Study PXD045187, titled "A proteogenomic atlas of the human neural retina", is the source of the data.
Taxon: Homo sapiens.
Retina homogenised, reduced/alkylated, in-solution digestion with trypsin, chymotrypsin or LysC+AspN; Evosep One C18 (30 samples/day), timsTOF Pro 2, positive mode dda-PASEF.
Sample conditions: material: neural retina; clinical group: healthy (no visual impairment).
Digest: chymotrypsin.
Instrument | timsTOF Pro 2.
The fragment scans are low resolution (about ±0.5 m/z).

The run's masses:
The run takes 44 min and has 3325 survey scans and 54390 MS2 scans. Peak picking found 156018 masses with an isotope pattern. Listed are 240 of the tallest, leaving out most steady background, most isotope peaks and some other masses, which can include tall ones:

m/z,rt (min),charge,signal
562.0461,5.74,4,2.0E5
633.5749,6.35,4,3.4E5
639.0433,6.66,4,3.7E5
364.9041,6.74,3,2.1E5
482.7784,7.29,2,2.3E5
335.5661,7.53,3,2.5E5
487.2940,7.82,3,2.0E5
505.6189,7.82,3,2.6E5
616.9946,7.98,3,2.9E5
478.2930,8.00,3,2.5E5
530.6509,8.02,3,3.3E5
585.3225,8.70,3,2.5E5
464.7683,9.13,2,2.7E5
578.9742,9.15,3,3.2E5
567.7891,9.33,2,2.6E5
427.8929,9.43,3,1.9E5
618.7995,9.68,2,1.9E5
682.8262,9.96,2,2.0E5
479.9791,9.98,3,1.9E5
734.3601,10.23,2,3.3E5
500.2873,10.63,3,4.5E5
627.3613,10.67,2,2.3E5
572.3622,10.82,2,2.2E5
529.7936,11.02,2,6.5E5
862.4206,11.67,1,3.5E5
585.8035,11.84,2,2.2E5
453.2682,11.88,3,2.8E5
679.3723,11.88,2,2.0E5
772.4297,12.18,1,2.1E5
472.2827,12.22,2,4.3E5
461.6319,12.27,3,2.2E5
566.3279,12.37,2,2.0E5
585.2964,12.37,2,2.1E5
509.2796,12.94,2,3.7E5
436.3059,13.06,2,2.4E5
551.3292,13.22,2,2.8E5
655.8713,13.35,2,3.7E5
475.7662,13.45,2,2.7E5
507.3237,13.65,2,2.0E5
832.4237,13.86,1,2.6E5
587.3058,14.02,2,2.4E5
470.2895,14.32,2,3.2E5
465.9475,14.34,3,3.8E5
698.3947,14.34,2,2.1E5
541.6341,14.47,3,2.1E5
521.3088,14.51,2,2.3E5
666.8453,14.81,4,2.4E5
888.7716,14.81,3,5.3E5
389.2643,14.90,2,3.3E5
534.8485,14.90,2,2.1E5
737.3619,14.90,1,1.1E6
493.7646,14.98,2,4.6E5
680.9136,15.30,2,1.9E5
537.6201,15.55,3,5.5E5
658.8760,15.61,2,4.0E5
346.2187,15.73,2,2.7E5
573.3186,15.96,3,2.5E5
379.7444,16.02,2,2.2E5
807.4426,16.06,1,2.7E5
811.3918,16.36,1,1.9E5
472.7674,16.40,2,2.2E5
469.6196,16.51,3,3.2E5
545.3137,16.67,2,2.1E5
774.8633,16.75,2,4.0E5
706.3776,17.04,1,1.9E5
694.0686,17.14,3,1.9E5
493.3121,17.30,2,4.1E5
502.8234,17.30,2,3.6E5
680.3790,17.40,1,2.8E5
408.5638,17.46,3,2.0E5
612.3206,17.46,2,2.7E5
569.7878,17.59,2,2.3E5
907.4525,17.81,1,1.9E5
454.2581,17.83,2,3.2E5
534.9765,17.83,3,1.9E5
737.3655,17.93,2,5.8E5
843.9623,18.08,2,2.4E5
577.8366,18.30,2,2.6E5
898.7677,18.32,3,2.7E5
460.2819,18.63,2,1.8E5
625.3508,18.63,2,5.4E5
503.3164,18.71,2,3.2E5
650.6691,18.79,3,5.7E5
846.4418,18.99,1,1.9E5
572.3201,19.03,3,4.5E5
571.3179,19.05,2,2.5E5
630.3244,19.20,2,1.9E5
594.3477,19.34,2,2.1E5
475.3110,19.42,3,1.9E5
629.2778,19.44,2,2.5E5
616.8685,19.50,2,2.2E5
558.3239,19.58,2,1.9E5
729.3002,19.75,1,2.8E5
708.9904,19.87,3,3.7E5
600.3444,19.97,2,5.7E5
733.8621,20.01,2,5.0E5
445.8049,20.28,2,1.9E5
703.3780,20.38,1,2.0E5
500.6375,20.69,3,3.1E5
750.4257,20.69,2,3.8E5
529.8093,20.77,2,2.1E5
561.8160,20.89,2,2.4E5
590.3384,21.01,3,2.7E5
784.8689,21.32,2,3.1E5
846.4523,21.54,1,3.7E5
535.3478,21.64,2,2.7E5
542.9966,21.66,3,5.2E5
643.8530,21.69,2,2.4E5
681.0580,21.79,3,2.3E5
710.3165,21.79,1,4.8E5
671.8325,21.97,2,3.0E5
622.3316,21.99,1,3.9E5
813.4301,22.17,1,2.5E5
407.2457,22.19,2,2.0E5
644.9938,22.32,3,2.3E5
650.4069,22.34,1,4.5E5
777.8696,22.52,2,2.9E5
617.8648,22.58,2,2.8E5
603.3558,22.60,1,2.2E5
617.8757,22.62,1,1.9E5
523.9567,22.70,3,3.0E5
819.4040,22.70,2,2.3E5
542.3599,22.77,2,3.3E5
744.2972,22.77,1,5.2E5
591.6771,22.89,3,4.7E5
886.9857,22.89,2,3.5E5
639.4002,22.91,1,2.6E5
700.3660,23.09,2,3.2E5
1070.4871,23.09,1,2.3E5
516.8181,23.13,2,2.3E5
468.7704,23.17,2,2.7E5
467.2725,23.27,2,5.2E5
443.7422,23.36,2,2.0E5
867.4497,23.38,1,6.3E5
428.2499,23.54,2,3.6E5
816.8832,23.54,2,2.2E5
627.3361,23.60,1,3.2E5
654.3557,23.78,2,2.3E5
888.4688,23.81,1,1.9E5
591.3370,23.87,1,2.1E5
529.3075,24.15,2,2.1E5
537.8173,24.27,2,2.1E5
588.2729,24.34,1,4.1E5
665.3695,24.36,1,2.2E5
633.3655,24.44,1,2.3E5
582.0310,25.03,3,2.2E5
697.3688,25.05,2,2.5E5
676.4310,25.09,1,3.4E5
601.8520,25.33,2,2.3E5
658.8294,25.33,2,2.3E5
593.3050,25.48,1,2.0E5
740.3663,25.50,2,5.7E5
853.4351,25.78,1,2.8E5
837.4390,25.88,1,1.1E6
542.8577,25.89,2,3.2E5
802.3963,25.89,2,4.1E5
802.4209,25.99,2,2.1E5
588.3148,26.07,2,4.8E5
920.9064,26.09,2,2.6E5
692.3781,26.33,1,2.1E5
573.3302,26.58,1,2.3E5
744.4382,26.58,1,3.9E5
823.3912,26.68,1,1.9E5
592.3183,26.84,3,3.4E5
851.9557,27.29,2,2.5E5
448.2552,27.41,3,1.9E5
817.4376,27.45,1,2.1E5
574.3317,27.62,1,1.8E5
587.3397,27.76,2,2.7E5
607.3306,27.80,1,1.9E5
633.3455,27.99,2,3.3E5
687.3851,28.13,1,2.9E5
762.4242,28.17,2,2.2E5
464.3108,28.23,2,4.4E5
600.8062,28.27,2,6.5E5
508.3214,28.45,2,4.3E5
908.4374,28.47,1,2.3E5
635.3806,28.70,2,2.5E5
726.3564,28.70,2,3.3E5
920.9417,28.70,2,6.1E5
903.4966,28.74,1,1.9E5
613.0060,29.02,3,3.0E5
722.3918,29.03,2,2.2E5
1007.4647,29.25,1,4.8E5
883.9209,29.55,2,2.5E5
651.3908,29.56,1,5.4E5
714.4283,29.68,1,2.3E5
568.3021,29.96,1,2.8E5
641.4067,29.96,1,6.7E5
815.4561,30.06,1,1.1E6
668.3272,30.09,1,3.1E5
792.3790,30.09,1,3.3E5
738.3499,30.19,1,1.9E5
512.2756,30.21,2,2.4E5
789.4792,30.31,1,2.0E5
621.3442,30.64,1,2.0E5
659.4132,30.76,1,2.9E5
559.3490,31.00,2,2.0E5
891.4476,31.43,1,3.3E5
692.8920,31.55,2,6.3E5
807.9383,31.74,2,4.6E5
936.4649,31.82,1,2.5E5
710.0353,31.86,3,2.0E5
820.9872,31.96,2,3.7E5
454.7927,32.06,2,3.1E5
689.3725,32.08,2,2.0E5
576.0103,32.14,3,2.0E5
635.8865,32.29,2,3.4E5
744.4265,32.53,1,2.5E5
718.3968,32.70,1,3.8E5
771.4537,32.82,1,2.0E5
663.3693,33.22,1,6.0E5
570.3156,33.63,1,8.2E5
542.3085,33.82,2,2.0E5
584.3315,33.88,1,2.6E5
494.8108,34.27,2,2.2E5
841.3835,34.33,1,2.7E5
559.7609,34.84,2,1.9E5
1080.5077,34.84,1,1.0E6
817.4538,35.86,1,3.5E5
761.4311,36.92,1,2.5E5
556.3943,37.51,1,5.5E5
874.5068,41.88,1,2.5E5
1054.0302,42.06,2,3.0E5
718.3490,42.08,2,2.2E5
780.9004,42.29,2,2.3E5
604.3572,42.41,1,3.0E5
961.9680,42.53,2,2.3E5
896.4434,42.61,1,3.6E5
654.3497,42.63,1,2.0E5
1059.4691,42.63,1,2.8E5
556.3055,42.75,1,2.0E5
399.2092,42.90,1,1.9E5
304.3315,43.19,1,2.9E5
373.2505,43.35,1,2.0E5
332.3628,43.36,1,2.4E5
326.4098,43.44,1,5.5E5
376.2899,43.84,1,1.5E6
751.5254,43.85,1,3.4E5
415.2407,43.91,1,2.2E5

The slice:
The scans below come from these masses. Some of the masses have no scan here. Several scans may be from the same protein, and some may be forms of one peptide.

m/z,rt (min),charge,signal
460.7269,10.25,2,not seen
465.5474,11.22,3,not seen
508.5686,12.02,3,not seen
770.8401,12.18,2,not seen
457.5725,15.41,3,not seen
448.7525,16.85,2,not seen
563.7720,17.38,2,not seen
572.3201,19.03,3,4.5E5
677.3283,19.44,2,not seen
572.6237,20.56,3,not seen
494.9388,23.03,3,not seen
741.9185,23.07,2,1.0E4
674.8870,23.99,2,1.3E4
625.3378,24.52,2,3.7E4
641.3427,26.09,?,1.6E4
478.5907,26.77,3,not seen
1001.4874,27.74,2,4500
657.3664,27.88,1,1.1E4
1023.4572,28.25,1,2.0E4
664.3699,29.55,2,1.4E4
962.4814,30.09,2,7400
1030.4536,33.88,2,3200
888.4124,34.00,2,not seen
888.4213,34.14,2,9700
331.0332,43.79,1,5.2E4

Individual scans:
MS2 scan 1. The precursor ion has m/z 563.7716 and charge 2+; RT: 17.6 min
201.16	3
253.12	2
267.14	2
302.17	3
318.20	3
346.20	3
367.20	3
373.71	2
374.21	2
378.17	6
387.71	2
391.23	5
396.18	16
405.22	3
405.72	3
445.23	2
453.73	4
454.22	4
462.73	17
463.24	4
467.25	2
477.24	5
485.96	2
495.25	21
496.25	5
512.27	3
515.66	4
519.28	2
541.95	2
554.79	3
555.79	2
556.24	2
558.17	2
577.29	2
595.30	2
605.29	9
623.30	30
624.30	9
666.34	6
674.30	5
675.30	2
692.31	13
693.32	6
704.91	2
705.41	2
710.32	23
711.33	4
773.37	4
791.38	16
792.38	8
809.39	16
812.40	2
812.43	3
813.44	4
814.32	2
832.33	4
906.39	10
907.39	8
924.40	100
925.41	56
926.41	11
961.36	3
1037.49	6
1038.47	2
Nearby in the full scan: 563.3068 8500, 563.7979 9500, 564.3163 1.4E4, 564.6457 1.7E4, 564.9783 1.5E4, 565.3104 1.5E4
Peak assignments:
| m/z | ion |
|---|---|
| 318.20 | y3 +DIA |
| 396.18 | b3 +EEH |
| 495.25 | b4 +V |
| 623.30 | b5 +Q |
| 710.32 | b6 +S |
| 809.39 | b7 +V |
| 924.40 | b8 +D |
| 462.73 | b8²⁺ |
| 1037.49 | b9 +I |
| 378.17 | b3-H2O |
| 477.24 | b4-H2O |
| 605.29 | b5-H2O |
| 692.31 | b6-H2O |
| 791.38 | b7-H2O |
| 906.39 | b8-H2O |
| 467.25 | a4 |
| 595.30 | a5 |
| 554.79 | precursor-H2O²⁺ |
| 496.25 | b4 13C |
| 624.30 | b5 13C |
| 711.33 | b6 13C |
| 925.41 | b8 13C |
| 1038.47 | b9 13C |
Top hit: EEHVQSVDIA
ID confidence: 0.99
Protein: Elongation factor 1-delta (EEF1D, P29692)

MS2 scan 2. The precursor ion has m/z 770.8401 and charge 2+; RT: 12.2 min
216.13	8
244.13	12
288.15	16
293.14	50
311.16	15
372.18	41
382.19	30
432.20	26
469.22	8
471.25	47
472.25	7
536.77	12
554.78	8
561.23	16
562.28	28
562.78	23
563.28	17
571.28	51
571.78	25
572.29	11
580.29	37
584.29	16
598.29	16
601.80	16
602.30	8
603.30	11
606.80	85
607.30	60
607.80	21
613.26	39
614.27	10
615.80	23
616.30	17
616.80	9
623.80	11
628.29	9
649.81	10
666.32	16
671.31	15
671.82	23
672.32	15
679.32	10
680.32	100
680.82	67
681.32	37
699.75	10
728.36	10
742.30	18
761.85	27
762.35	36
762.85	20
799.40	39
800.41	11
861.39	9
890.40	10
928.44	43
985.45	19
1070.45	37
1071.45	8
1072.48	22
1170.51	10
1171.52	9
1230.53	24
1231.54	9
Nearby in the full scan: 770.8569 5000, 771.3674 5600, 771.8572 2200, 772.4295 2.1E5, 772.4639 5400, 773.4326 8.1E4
Peak assignments:
| m/z | ion |
|---|---|
| 311.16 | y2 +EY |
| 382.19 | y3 +A |
| 469.22 | y4 +S |
| 613.26 | y6 +GS |
| 742.30 | y7 +E |
| 1070.45 | y10 +KEA |
| 244.13 | b2 +NE |
| 372.18 | b3 +Q |
| 471.25 | b4 +V |
| 728.36 | b6 +KE |
| 799.40 | b7 +A |
| 928.44 | b8 +E |
| 985.45 | b9 +G |
| 1072.48 | b10 +S |
| 536.77 | b10²⁺ |
| 580.29 | b11²⁺ +S |
| 1230.53 | b12 +A |
| 615.80 | b12²⁺ |
| 680.32 | b13²⁺ +E |
| 293.14 | y2-H2O |
| 216.13 | a2 |
| 761.85 | precursor-H2O²⁺ |
| 472.25 | b4 13C |
| 614.27 | y6 13C |
| 800.41 | b7 13C |
| 1071.45 | y10 13C |
| 1231.54 | b12 13C |
Top hit: NEQVKEAEGSSAEY
ID confidence: 0.99
Protein: Nuclear autoantigenic sperm protein (NASP, P49321)

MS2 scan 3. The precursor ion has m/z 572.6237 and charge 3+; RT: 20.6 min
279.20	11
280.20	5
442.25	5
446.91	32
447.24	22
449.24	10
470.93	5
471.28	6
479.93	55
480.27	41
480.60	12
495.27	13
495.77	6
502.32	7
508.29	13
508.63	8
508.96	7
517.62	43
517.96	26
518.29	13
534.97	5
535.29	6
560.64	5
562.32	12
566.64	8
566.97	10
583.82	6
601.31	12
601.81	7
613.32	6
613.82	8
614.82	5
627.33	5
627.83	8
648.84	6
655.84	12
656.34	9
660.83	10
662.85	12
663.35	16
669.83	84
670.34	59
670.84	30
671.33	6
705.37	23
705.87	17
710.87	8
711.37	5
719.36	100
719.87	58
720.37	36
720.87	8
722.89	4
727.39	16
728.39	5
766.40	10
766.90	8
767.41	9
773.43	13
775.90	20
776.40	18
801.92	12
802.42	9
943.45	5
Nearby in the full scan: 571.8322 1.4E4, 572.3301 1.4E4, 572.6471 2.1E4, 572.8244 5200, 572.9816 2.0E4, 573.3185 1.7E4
Peak assignments: -
Top hit: none found

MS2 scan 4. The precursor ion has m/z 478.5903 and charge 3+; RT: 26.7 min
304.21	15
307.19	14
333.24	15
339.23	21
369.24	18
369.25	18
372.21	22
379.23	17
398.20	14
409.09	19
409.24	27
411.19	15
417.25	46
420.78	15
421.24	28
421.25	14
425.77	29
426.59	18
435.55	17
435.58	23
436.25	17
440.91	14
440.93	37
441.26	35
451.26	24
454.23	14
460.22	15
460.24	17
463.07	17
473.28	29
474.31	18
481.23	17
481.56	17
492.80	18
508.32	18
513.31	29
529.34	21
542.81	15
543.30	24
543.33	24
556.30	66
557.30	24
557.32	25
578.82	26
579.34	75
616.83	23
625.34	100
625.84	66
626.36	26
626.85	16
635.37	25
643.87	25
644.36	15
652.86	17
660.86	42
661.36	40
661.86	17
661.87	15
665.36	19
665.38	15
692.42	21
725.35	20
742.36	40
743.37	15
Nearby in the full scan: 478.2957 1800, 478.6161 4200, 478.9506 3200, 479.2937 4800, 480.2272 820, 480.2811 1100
Peak assignments:
| m/z | ion |
|---|---|
| 409.24 | y3 +DKF |
| 556.30 | y4 +F |
| 742.36 | y5 +W |
| 625.34 | y9²⁺ |
| 417.25 | y9³⁺ |
| 660.86 | y10²⁺ +A |
| 440.93 | y10³⁺ |
| 451.26 | b4 |
| 579.34 | b5 +K |
| 692.42 | b6 +I |
| 513.31 | b8²⁺ +WF |
| 304.21 | b3-H2O |
| 557.30 | y4 13C |
| 743.37 | y5 13C |
Top hit: LAHEKIWFDKF
ID confidence: 0.99
Protein: Elongation factor 1-delta (EEF1D, P29692)

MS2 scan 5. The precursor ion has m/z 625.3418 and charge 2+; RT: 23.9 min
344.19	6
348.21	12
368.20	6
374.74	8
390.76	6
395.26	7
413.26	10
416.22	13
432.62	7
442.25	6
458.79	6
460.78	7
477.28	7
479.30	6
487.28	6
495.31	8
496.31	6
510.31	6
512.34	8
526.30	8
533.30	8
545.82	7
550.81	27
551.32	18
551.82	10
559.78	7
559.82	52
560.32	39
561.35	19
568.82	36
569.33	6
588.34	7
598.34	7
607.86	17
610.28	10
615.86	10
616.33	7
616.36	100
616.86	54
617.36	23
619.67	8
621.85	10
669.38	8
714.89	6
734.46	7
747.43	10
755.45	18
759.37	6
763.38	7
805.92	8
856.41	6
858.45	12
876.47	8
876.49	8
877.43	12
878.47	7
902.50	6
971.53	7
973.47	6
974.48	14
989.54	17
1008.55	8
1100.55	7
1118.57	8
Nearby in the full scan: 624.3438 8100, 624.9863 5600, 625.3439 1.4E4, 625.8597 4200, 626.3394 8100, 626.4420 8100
Peak assignments:
| m/z | ion |
|---|---|
| 348.21 | y3 +SEL |
| 610.28 | y5 +DF |
| 512.34 | b4 |
| 755.45 | b6 +KD |
| 902.50 | b7 +F |
| 989.54 | b8 +S |
| 1118.57 | b9 +E |
| 559.82 | b9²⁺ |
| 477.28 | y4-H2O |
| 876.49 | y7-H2O |
| 877.43 | y7-NH3 |
| 971.53 | b8-H2O |
| 1100.55 | b9-H2O |
| 616.36 | precursor-H2O²⁺ |
| 878.47 | y7-NH3 13C |
Top hit: EILRKDFSEL
ID confidence: 0.99
Protein: Protein FAM50A (FAM50A, Q14320)

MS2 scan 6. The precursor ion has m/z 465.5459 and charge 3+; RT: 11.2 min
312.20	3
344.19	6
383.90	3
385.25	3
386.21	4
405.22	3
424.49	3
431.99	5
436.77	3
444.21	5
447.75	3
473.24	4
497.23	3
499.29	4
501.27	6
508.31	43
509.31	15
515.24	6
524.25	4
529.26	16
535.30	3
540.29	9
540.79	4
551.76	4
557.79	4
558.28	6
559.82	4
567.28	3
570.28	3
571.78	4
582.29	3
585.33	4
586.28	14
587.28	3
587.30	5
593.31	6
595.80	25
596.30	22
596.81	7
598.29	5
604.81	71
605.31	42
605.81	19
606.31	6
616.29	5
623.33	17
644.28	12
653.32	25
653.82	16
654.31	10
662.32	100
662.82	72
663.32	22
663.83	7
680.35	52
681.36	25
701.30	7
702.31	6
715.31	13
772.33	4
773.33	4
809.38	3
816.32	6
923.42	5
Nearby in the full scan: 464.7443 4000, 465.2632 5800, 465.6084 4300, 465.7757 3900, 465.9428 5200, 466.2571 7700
Peak assignments:
| m/z | ion |
|---|---|
| 508.31 | y4 |
| 623.33 | y5 +D |
| 680.35 | y6 +G |
| 809.38 | y7 +E |
| 923.42 | y9 +GG |
| 540.29 | y10²⁺ +R |
| 604.81 | y11²⁺ +E |
| 662.32 | y12²⁺ +D |
| 529.26 | b5 |
| 586.28 | b6 +G |
| 715.31 | b7 +E |
| 772.33 | b8 +G |
| 595.80 | y11-H2O²⁺ |
| 653.32 | y12-H2O²⁺ |
| 509.31 | y4 13C |
| 587.28 | b6 13C |
| 681.36 | y6 13C |
Top hit: ADERGGEGDGRIY
ID confidence: 0.99
Protein: Serine/arginine-rich splicing factor 9 (SRSF9, Q13242)

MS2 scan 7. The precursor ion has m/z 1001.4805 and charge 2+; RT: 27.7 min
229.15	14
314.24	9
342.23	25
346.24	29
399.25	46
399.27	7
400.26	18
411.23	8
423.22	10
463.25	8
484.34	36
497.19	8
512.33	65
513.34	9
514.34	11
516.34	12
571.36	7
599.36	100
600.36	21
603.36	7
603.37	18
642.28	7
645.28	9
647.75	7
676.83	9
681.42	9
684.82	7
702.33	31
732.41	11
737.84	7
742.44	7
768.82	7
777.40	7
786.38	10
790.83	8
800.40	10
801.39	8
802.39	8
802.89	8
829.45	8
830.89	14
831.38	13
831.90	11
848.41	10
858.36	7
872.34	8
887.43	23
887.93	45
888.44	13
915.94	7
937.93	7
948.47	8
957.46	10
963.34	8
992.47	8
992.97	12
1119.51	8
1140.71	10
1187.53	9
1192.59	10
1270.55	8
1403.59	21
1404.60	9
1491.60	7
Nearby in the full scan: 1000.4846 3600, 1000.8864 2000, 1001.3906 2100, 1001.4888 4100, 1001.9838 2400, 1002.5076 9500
Peak assignments:
| m/z | ion |
|---|---|
| 346.24 | y3 +KQA |
| 516.34 | y5 +GI |
| 603.37 | y6 +S |
| 732.41 | y7 +E |
| 1403.59 | y13 |
| 702.33 | y13²⁺ |
| 802.39 | y15²⁺ +LS |
| 830.89 | y16²⁺ +G |
| 887.43 | y17²⁺ +I |
| 229.15 | b2 +DI |
| 342.23 | b3 +I |
| 399.25 | b4 +G |
| 512.33 | b5 +L |
| 599.36 | b6 +S |
| 1270.55 | b12 |
| 829.45 | y8-H2O |
| 314.24 | a3 |
| 484.34 | a5 |
| 571.36 | a6 |
| 992.47 | precursor-H2O²⁺ |
| 513.34 | b5 13C |
| 600.36 | b6 13C |
| 1404.60 | y13 13C |
Top hit: DIIGLSPDSQEDESGIKQA
ID confidence: 0.99
Protein: Acyl-protein thioesterase 1 (LYPLA1, O75608)

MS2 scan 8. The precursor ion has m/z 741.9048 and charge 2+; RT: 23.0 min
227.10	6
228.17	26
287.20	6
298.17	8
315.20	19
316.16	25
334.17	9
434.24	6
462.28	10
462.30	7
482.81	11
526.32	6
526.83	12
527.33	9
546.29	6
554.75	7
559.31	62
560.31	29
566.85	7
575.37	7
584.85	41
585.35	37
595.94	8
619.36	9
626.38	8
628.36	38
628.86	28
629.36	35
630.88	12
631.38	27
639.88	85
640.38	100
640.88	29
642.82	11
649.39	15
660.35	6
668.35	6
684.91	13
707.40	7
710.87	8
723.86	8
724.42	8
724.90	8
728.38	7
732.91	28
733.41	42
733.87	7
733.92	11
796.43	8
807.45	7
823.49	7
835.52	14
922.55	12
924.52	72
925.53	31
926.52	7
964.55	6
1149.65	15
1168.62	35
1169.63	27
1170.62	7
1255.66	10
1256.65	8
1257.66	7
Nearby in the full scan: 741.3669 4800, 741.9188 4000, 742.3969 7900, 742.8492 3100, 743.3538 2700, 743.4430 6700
Peak assignments:
| m/z | ion |
|---|---|
| 334.17 | y2 +EW |
| 462.28 | y3 +K |
| 559.31 | y4 +P |
| 660.35 | y5 +T |
| 1168.62 | y10 |
| 584.85 | y10²⁺ |
| 1255.66 | y11 +S |
| 628.36 | y11²⁺ |
| 684.91 | y12²⁺ +L |
| 228.17 | b2 +NL |
| 315.20 | b3 +S |
| 724.42 | b7 |
| 823.49 | b8 +V |
| 924.52 | b9 +T |
| 1149.65 | b11 +PK |
| 575.37 | b11²⁺ |
| 639.88 | b12²⁺ +E |
| 316.16 | y2-H2O |
| 527.33 | y9-H2O²⁺ |
| 619.36 | y11-H2O²⁺ |
| 298.17 | b3-NH3 |
| 707.40 | b7-NH3 |
| 287.20 | a3 |
| 732.91 | precursor-H2O²⁺ |
| 560.31 | y4 13C |
| 925.53 | b9 13C |
| 1169.63 | y10 13C |
| 1256.65 | y11 13C |
Top hit: NLSPVGRVTPKEW
ID confidence: 0.99
Protein: Cytochrome c oxidase subunit 7B2, mitochondrial (COX7B2, Q8TF08) (or a close relative)

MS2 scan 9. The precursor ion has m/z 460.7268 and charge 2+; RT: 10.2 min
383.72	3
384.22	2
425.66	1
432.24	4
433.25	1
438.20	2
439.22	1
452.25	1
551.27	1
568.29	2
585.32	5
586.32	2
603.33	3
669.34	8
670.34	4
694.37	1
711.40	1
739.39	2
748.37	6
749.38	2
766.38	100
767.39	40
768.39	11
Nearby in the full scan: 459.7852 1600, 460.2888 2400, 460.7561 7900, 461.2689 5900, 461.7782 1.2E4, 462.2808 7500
Peak assignments:
| m/z | ion |
|---|---|
| 568.29 | y4 |
| 669.34 | y5 +T |
| 766.38 | y6 +P |
| 383.72 | y6²⁺ |
| 432.24 | y7²⁺ +P |
| 748.37 | y6-H2O |
| 670.34 | y5 13C |
| 767.39 | y6 13C |
Top hit: GPPTRTEY
ID confidence: 0.99
Protein: Serine/arginine-rich splicing factor 4 (SRSF4, Q08170)

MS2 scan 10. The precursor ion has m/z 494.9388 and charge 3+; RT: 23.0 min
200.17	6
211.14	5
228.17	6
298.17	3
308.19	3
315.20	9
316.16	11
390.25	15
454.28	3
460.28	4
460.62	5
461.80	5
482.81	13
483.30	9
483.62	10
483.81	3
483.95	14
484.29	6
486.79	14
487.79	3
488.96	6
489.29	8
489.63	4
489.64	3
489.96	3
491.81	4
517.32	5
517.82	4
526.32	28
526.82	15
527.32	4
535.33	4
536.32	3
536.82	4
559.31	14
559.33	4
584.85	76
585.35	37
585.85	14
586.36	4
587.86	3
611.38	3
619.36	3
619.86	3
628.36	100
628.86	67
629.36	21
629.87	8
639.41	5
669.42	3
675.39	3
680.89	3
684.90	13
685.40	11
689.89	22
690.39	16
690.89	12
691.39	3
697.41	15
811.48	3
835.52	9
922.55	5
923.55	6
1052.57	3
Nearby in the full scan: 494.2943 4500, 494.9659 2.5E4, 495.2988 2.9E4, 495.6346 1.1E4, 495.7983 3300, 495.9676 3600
Same neutral mass as scan 8, at another charge and at about the same time. Recurring here: scan 8's b2, b3, y4, y10²⁺, y11²⁺ and y12²⁺.
Peak assignments:
| m/z | ion |
|---|---|
| 559.31 | y4 |
| 486.79 | y8²⁺ |
| 584.85 | y10²⁺ +PV |
| 390.25 | y10³⁺ |
| 628.36 | y11²⁺ +S |
| 684.90 | y12²⁺ +L |
| 228.17 | b2 +NL |
| 315.20 | b3 +S |
| 316.16 | y2-H2O |
| 211.14 | b2-NH3 |
| 298.17 | b3-NH3 |
| 200.17 | a2 |
| 483.30 | a5 |
| 489.29 | precursor-H2O³⁺ |
Top hit: NLSPVGRVTPKEW
ID confidence: 0.98
Protein: Cytochrome c oxidase subunit 7B2, mitochondrial (COX7B2, Q8TF08) (or a close relative)

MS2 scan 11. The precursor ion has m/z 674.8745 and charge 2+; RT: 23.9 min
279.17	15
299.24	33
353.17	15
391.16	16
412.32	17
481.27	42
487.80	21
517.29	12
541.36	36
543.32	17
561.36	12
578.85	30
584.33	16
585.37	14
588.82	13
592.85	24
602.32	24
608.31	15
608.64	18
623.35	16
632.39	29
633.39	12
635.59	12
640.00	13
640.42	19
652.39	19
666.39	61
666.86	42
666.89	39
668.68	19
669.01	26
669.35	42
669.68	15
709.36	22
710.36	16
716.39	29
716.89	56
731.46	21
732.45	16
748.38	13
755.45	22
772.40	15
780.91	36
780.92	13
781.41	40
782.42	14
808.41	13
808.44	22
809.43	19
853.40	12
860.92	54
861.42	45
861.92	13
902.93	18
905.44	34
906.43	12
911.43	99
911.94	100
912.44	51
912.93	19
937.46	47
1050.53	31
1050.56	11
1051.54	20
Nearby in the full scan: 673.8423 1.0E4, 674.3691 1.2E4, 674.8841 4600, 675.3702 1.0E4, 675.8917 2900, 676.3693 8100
Peak assignments:
| m/z | ion |
|---|---|
| 353.17 | y3 +NGY |
| 481.27 | y4 +K |
| 709.36 | y6 +DL |
| 808.44 | y7 +V |
| 937.46 | y8 +E |
| 1050.53 | y9 +L |
| 299.24 | b3 +GKI |
| 412.32 | b4 +L |
| 541.36 | b5 +E |
| 640.42 | b6 +V |
| 755.45 | b7 +D |
| 623.35 | b6-NH3 |
| 666.86 | precursor-NH3²⁺ |
Top hit: GKILEVDLKNGY
ID confidence: 0.99
Protein: Serine/arginine-rich splicing factor 4 (SRSF4, Q08170)

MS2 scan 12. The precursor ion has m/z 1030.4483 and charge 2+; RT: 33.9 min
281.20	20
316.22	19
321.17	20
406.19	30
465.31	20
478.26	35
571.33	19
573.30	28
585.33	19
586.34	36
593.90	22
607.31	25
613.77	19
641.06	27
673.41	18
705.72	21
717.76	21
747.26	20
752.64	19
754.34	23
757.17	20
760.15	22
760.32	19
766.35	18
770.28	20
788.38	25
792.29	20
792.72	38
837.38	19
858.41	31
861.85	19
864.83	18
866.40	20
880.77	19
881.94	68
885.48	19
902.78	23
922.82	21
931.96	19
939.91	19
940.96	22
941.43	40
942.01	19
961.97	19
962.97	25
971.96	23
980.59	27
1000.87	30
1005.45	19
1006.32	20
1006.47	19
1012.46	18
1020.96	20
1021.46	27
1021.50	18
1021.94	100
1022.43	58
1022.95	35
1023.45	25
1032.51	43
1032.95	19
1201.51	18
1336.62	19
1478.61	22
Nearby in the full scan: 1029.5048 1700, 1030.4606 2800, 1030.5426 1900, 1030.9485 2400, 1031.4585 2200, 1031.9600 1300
Peak assignments: -
Top hit: no confident match

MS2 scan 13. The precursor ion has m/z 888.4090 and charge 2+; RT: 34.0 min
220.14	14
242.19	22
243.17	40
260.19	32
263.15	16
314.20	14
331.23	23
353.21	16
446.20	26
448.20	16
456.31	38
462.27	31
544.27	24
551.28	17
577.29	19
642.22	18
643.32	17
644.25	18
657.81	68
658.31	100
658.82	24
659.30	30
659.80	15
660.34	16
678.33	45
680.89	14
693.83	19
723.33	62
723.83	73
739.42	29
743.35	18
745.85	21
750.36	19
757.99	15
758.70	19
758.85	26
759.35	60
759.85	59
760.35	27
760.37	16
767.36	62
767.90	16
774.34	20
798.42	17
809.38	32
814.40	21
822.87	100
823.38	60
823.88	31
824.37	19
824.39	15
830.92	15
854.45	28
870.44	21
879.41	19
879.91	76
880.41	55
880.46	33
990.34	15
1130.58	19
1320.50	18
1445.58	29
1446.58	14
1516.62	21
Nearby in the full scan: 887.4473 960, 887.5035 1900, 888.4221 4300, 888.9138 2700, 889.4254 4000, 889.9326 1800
Peak assignments:
| m/z | ion |
|---|---|
| 260.19 | y2 +QL |
| 331.23 | y3 +A |
| 462.27 | y4 +M |
| 577.29 | y5 +D |
| 678.33 | y6 +T |
| 1320.50 | y11 |
| 774.34 | y13²⁺ +VK |
| 456.31 | b4 |
| 739.42 | b6 +PW |
| 854.45 | b7 +D |
| 657.81 | b11²⁺ |
| 1445.58 | b12 +M |
| 723.33 | b12²⁺ |
| 1516.62 | b13 +A |
| 758.85 | b13²⁺ |
| 242.19 | y2-H2O |
| 243.17 | y2-NH3 |
| 314.20 | y3-NH3 |
| 822.87 | b14²⁺ or y14-H2O²⁺ |
| 879.41 | precursor-H2O²⁺ |
| 1446.58 | b12 13C |
Top hit: LDVKPWDDETDMAQL
ID confidence: 0.99
Protein: Elongation factor 1-delta (EEF1D, P29692)

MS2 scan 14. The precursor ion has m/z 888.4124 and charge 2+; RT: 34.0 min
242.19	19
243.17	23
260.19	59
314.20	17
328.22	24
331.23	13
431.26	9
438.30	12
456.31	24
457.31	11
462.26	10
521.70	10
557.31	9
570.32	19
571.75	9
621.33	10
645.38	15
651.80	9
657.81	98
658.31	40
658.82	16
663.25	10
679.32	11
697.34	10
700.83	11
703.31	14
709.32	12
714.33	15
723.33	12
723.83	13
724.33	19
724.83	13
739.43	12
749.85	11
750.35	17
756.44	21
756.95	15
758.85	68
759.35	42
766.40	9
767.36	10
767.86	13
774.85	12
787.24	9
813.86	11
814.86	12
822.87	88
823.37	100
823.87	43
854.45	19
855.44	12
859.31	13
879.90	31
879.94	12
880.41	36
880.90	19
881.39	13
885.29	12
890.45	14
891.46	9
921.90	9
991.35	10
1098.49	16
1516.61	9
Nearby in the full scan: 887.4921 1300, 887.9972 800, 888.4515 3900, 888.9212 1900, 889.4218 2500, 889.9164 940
The same precursor as scan 13 and at about the same time. Shared peaks include that scan's b7, b11²⁺, b12²⁺, b13, b13²⁺, y2, y3 and y4.
Peak assignments:
| m/z | ion |
|---|---|
| 260.19 | y2 +QL |
| 331.23 | y3 +A |
| 462.26 | y4 +M |
| 724.83 | y12²⁺ |
| 328.22 | b3 +LDV |
| 456.31 | b4 +K |
| 739.43 | b6 +PW |
| 854.45 | b7 +D |
| 1098.49 | b9 +DE |
| 657.81 | b11²⁺ +TD |
| 723.33 | b12²⁺ +M |
| 1516.61 | b13 +A |
| 758.85 | b13²⁺ |
| 242.19 | y2-H2O |
| 243.17 | y2-NH3 |
| 314.20 | y3-NH3 |
| 438.30 | b4-H2O |
| 822.87 | b14²⁺ or y14-H2O²⁺ |
| 879.90 | precursor-H2O²⁺ |
| 855.44 | b7 13C |
Top hit: LDVKPWDDETDMAQL
ID confidence: 0.99
Protein: Elongation factor 1-delta (EEF1D, P29692)

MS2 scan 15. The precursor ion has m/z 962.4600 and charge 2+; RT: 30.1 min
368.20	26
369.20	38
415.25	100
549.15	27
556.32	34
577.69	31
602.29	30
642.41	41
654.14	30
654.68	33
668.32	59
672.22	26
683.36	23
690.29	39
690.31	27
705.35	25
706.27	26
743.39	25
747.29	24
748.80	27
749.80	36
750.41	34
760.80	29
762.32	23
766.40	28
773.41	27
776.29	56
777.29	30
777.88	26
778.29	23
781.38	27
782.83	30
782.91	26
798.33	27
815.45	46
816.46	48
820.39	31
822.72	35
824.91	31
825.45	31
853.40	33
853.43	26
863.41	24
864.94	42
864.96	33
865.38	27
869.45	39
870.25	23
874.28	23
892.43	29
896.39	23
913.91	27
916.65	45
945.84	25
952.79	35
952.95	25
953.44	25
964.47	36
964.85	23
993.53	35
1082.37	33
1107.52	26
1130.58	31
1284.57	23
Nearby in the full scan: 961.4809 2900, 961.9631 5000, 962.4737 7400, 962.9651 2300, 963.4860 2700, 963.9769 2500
Peak assignments: -
Top hit: unidentified

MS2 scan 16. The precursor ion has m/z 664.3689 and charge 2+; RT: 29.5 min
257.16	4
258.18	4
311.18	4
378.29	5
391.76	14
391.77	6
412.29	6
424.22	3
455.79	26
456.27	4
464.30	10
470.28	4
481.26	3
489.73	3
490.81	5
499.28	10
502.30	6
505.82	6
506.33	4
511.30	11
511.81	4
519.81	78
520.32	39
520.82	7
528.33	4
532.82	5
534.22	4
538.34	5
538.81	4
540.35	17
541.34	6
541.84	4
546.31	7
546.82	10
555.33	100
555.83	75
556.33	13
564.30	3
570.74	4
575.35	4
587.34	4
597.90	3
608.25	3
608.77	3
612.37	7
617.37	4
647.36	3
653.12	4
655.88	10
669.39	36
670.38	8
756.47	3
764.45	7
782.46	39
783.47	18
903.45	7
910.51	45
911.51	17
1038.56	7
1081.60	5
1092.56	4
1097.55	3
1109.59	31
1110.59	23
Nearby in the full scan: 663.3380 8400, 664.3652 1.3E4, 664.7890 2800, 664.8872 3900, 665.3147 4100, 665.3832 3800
Peak assignments:
| m/z | ion |
|---|---|
| 546.31 | y5 |
| 412.29 | b4 |
| 540.35 | b5 +Q |
| 669.39 | b6 +E |
| 782.46 | b7 +L |
| 391.76 | b7²⁺ |
| 910.51 | b8 +Q |
| 455.79 | b8²⁺ |
| 1038.56 | b9 +Q |
| 519.81 | b9²⁺ |
| 1109.59 | b10 +A |
| 555.33 | b10²⁺ |
| 528.33 | y5-H2O |
| 1097.55 | y10-NH3 |
| 764.45 | b7-H2O |
| 1092.56 | b10-NH3 |
| 1081.60 | a10 |
| 541.34 | b5 13C |
| 670.38 | b6 13C |
| 783.47 | b7 13C |
| 911.51 | b8 13C |
| 1110.59 | b10 13C |
Top hit: RGVVQELQQAIS
ID confidence: 0.99
Protein: Elongation factor 1-delta (EEF1D, P29692)

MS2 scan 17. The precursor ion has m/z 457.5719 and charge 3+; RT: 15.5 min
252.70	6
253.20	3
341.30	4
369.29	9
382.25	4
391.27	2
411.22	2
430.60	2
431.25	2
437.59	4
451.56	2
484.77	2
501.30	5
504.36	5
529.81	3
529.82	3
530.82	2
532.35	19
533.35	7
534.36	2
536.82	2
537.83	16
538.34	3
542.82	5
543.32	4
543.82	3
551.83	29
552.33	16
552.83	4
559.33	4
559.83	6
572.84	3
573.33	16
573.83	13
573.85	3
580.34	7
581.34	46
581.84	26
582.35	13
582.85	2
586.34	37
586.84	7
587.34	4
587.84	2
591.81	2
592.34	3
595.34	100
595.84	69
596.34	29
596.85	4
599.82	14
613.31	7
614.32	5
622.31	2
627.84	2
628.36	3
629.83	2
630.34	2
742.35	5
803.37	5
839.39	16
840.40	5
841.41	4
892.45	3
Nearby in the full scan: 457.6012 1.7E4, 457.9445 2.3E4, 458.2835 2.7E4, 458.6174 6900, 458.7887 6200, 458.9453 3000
Peak assignments:
| m/z | ion |
|---|---|
| 613.31 | y5 |
| 742.35 | y6 +E |
| 839.39 | y7 +P |
| 369.29 | b3 +IRV |
| 532.35 | b4 +Y |
| 501.30 | b8²⁺ |
| 595.34 | b10²⁺ +TS |
| 253.20 | b2-NH3 |
| 586.34 | b10-H2O²⁺ |
| 341.30 | a3 |
| 533.35 | b4 13C |
| 840.40 | y7 13C |
Top hit: IRVYPERSTSY
ID confidence: 0.99
Protein: Serine/arginine-rich splicing factor 9 (SRSF9, Q13242)

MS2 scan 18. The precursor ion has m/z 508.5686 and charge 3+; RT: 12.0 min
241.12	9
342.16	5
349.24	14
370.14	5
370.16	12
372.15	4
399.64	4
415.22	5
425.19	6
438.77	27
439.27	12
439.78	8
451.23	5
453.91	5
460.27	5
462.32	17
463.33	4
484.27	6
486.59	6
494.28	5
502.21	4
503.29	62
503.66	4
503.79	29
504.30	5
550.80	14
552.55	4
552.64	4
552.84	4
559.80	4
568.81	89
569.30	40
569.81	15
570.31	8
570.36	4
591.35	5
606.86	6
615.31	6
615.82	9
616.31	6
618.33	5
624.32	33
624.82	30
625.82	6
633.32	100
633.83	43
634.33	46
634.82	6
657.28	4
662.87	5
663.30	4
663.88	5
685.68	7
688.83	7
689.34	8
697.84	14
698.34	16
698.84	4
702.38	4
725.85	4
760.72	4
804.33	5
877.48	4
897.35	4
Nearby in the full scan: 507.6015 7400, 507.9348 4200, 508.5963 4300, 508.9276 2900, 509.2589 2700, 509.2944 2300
Peak assignments:
| m/z | ion |
|---|---|
| 349.24 | y3 +TTK |
| 462.32 | y4 +I |
| 591.35 | y5 +E |
| 438.77 | y7²⁺ +RE |
| 503.29 | y8²⁺ +E |
| 568.81 | y9²⁺ +M |
| 633.32 | y10²⁺ +E |
| 697.84 | y11²⁺ +E |
| 804.33 | b6 |
| 624.32 | y10-H2O²⁺ |
| 241.12 | b2-H2O |
| 370.16 | b3-H2O |
| 463.33 | y4 13C |
Top hit: EEEMEREEITTK
ID confidence: 0.99
Protein: Protein FAM50A (FAM50A, Q14320)

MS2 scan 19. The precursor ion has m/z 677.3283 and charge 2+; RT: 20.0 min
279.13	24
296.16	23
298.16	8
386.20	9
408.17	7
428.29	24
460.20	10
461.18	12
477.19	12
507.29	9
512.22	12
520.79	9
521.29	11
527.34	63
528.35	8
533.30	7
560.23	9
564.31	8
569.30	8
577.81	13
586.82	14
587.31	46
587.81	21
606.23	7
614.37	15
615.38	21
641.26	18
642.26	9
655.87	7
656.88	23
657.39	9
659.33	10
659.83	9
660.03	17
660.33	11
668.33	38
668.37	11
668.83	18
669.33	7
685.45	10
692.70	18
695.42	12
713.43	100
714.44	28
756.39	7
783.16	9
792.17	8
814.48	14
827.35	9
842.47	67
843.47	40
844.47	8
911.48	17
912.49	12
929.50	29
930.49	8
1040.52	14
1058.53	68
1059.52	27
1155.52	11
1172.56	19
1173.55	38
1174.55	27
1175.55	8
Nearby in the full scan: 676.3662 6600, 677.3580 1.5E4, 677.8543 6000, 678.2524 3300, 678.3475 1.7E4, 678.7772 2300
Peak assignments:
| m/z | ion |
|---|---|
| 296.16 | y2 +NY |
| 512.22 | y4 +SE |
| 641.26 | y5 +E |
| 827.35 | y7 +SV |
| 428.29 | b4 |
| 527.34 | b5 +V |
| 614.37 | b6 +S |
| 713.43 | b7 +V |
| 842.47 | b8 +E |
| 929.50 | b9 +S |
| 1058.53 | b10 +E |
| 1172.56 | b11 +N |
| 279.13 | y2-NH3 |
| 408.17 | y3-NH3 |
| 695.42 | b7-H2O |
| 911.48 | b9-H2O |
| 1040.52 | b10-H2O |
| 1155.52 | b11-NH3 |
| 685.45 | a7 |
| 814.48 | a8 |
| 668.33 | precursor-H2O²⁺ |
| 528.35 | b5 13C |
| 642.26 | y5 13C |
| 714.44 | b7 13C |
| 843.47 | b8 13C |
| 930.49 | b9 13C |
| 1059.52 | b10 13C |
Top hit: KLGEVSVESENY
ID confidence: 0.99
Protein: Nuclear autoantigenic sperm protein (NASP, P49321)

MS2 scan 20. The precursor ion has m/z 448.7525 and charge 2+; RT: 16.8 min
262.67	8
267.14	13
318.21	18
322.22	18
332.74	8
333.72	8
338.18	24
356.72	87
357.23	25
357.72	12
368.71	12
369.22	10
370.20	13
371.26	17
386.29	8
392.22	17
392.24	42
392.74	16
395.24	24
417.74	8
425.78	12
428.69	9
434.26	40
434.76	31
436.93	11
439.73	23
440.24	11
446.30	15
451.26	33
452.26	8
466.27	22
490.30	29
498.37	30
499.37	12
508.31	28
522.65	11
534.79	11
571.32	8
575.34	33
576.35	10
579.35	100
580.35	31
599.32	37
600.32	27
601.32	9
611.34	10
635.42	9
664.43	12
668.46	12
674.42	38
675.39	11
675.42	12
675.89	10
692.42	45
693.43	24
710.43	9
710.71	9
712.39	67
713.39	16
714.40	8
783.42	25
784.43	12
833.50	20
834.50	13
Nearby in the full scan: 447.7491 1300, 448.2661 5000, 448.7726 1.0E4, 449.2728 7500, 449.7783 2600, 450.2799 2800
Against scan 4, the neutral mass is about 537.26 Da lighter. Shared peaks include that scan's b4, b5 and b6. Shifted by that mass, divided by the ion's charge: that scan's y9²⁺ to 356.72 (y5²⁺ here), y10²⁺ to 392.24 (y6²⁺ here).
Peak assignments:
| m/z | ion |
|---|---|
| 318.21 | y2 +IW |
| 446.30 | y3 +K |
| 575.34 | y4 +E |
| 712.39 | y5 +H |
| 356.72 | y5²⁺ |
| 783.42 | y6 +A |
| 392.24 | y6²⁺ |
| 322.22 | b3 +LAH |
| 451.26 | b4 +E |
| 579.35 | b5 +K |
| 692.42 | b6 +I |
| 674.42 | b6-H2O |
| 439.73 | precursor-H2O²⁺ |
| 452.26 | b4 13C |
| 576.35 | y4 13C |
| 580.35 | b5 13C |
| 693.43 | b6 13C |
| 713.39 | y5 13C |
| 784.43 | y6 13C |
Top hit: LAHEKIW
ID confidence: 0.98
Protein: Elongation factor 1-delta (EEF1D, P29692)

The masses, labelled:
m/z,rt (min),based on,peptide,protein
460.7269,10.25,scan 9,GPPTRTEY,SRSF4
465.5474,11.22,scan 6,ADERGGEGDGRIY,SRSF9
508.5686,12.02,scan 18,EEEMEREEITTK,FAM50A
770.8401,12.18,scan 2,NEQVKEAEGSSAEY,NASP
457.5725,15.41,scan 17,IRVYPERSTSY,SRSF9
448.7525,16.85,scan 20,LAHEKIW,EEF1D
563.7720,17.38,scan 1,EEHVQSVDIA,EEF1D
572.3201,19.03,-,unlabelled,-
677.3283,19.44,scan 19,KLGEVSVESENY,NASP
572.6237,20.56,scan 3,unlabelled,-
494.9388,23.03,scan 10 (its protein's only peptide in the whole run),NLSPVGRVTPKEW,COX7B2 (or a close relative) (rests on one peptide)
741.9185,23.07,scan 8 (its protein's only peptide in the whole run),NLSPVGRVTPKEW,COX7B2 (or a close relative) (rests on one peptide)
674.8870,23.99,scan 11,GKILEVDLKNGY,SRSF4
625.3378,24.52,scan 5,EILRKDFSEL,FAM50A
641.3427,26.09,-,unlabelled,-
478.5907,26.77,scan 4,LAHEKIWFDKF,EEF1D
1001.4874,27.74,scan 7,DIIGLSPDSQEDESGIKQA,LYPLA1
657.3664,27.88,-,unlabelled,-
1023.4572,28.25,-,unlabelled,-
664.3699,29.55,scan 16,RGVVQELQQAIS,EEF1D
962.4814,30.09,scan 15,unlabelled,-
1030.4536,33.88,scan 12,unlabelled,-
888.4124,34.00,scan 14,LDVKPWDDETDMAQL,EEF1D
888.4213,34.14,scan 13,LDVKPWDDETDMAQL,EEF1D
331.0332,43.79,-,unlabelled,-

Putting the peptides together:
- Scans 1, 4, 13, 14, 16 and 20: 5 peptides of Elongation factor 1-delta (EEF1D, P29692). These scans cover residues 6-16, 95-106, 200-214 and 267-276 of its 281 residues.
- Scans 2 and 19: 2 peptides of Nuclear autoantigenic sperm protein (NASP, P49321). These scans cover residues 547-558 and 622-635 of its 788 residues.
- Scans 5 and 18: 2 peptides of Protein FAM50A (FAM50A, Q14320). These scans cover residues 141-152 and 232-241 of its 339 residues.
- Scans 6 and 17: 2 peptides of Serine/arginine-rich splicing factor 9 (SRSF9, Q13242). These scans cover residues 5-17 and 180-190 of its 221 residues.
- Scans 9 and 11: 2 peptides of Serine/arginine-rich splicing factor 4 (SRSF4, Q08170). These scans cover residues 26-37 and 97-104 of its 494 residues.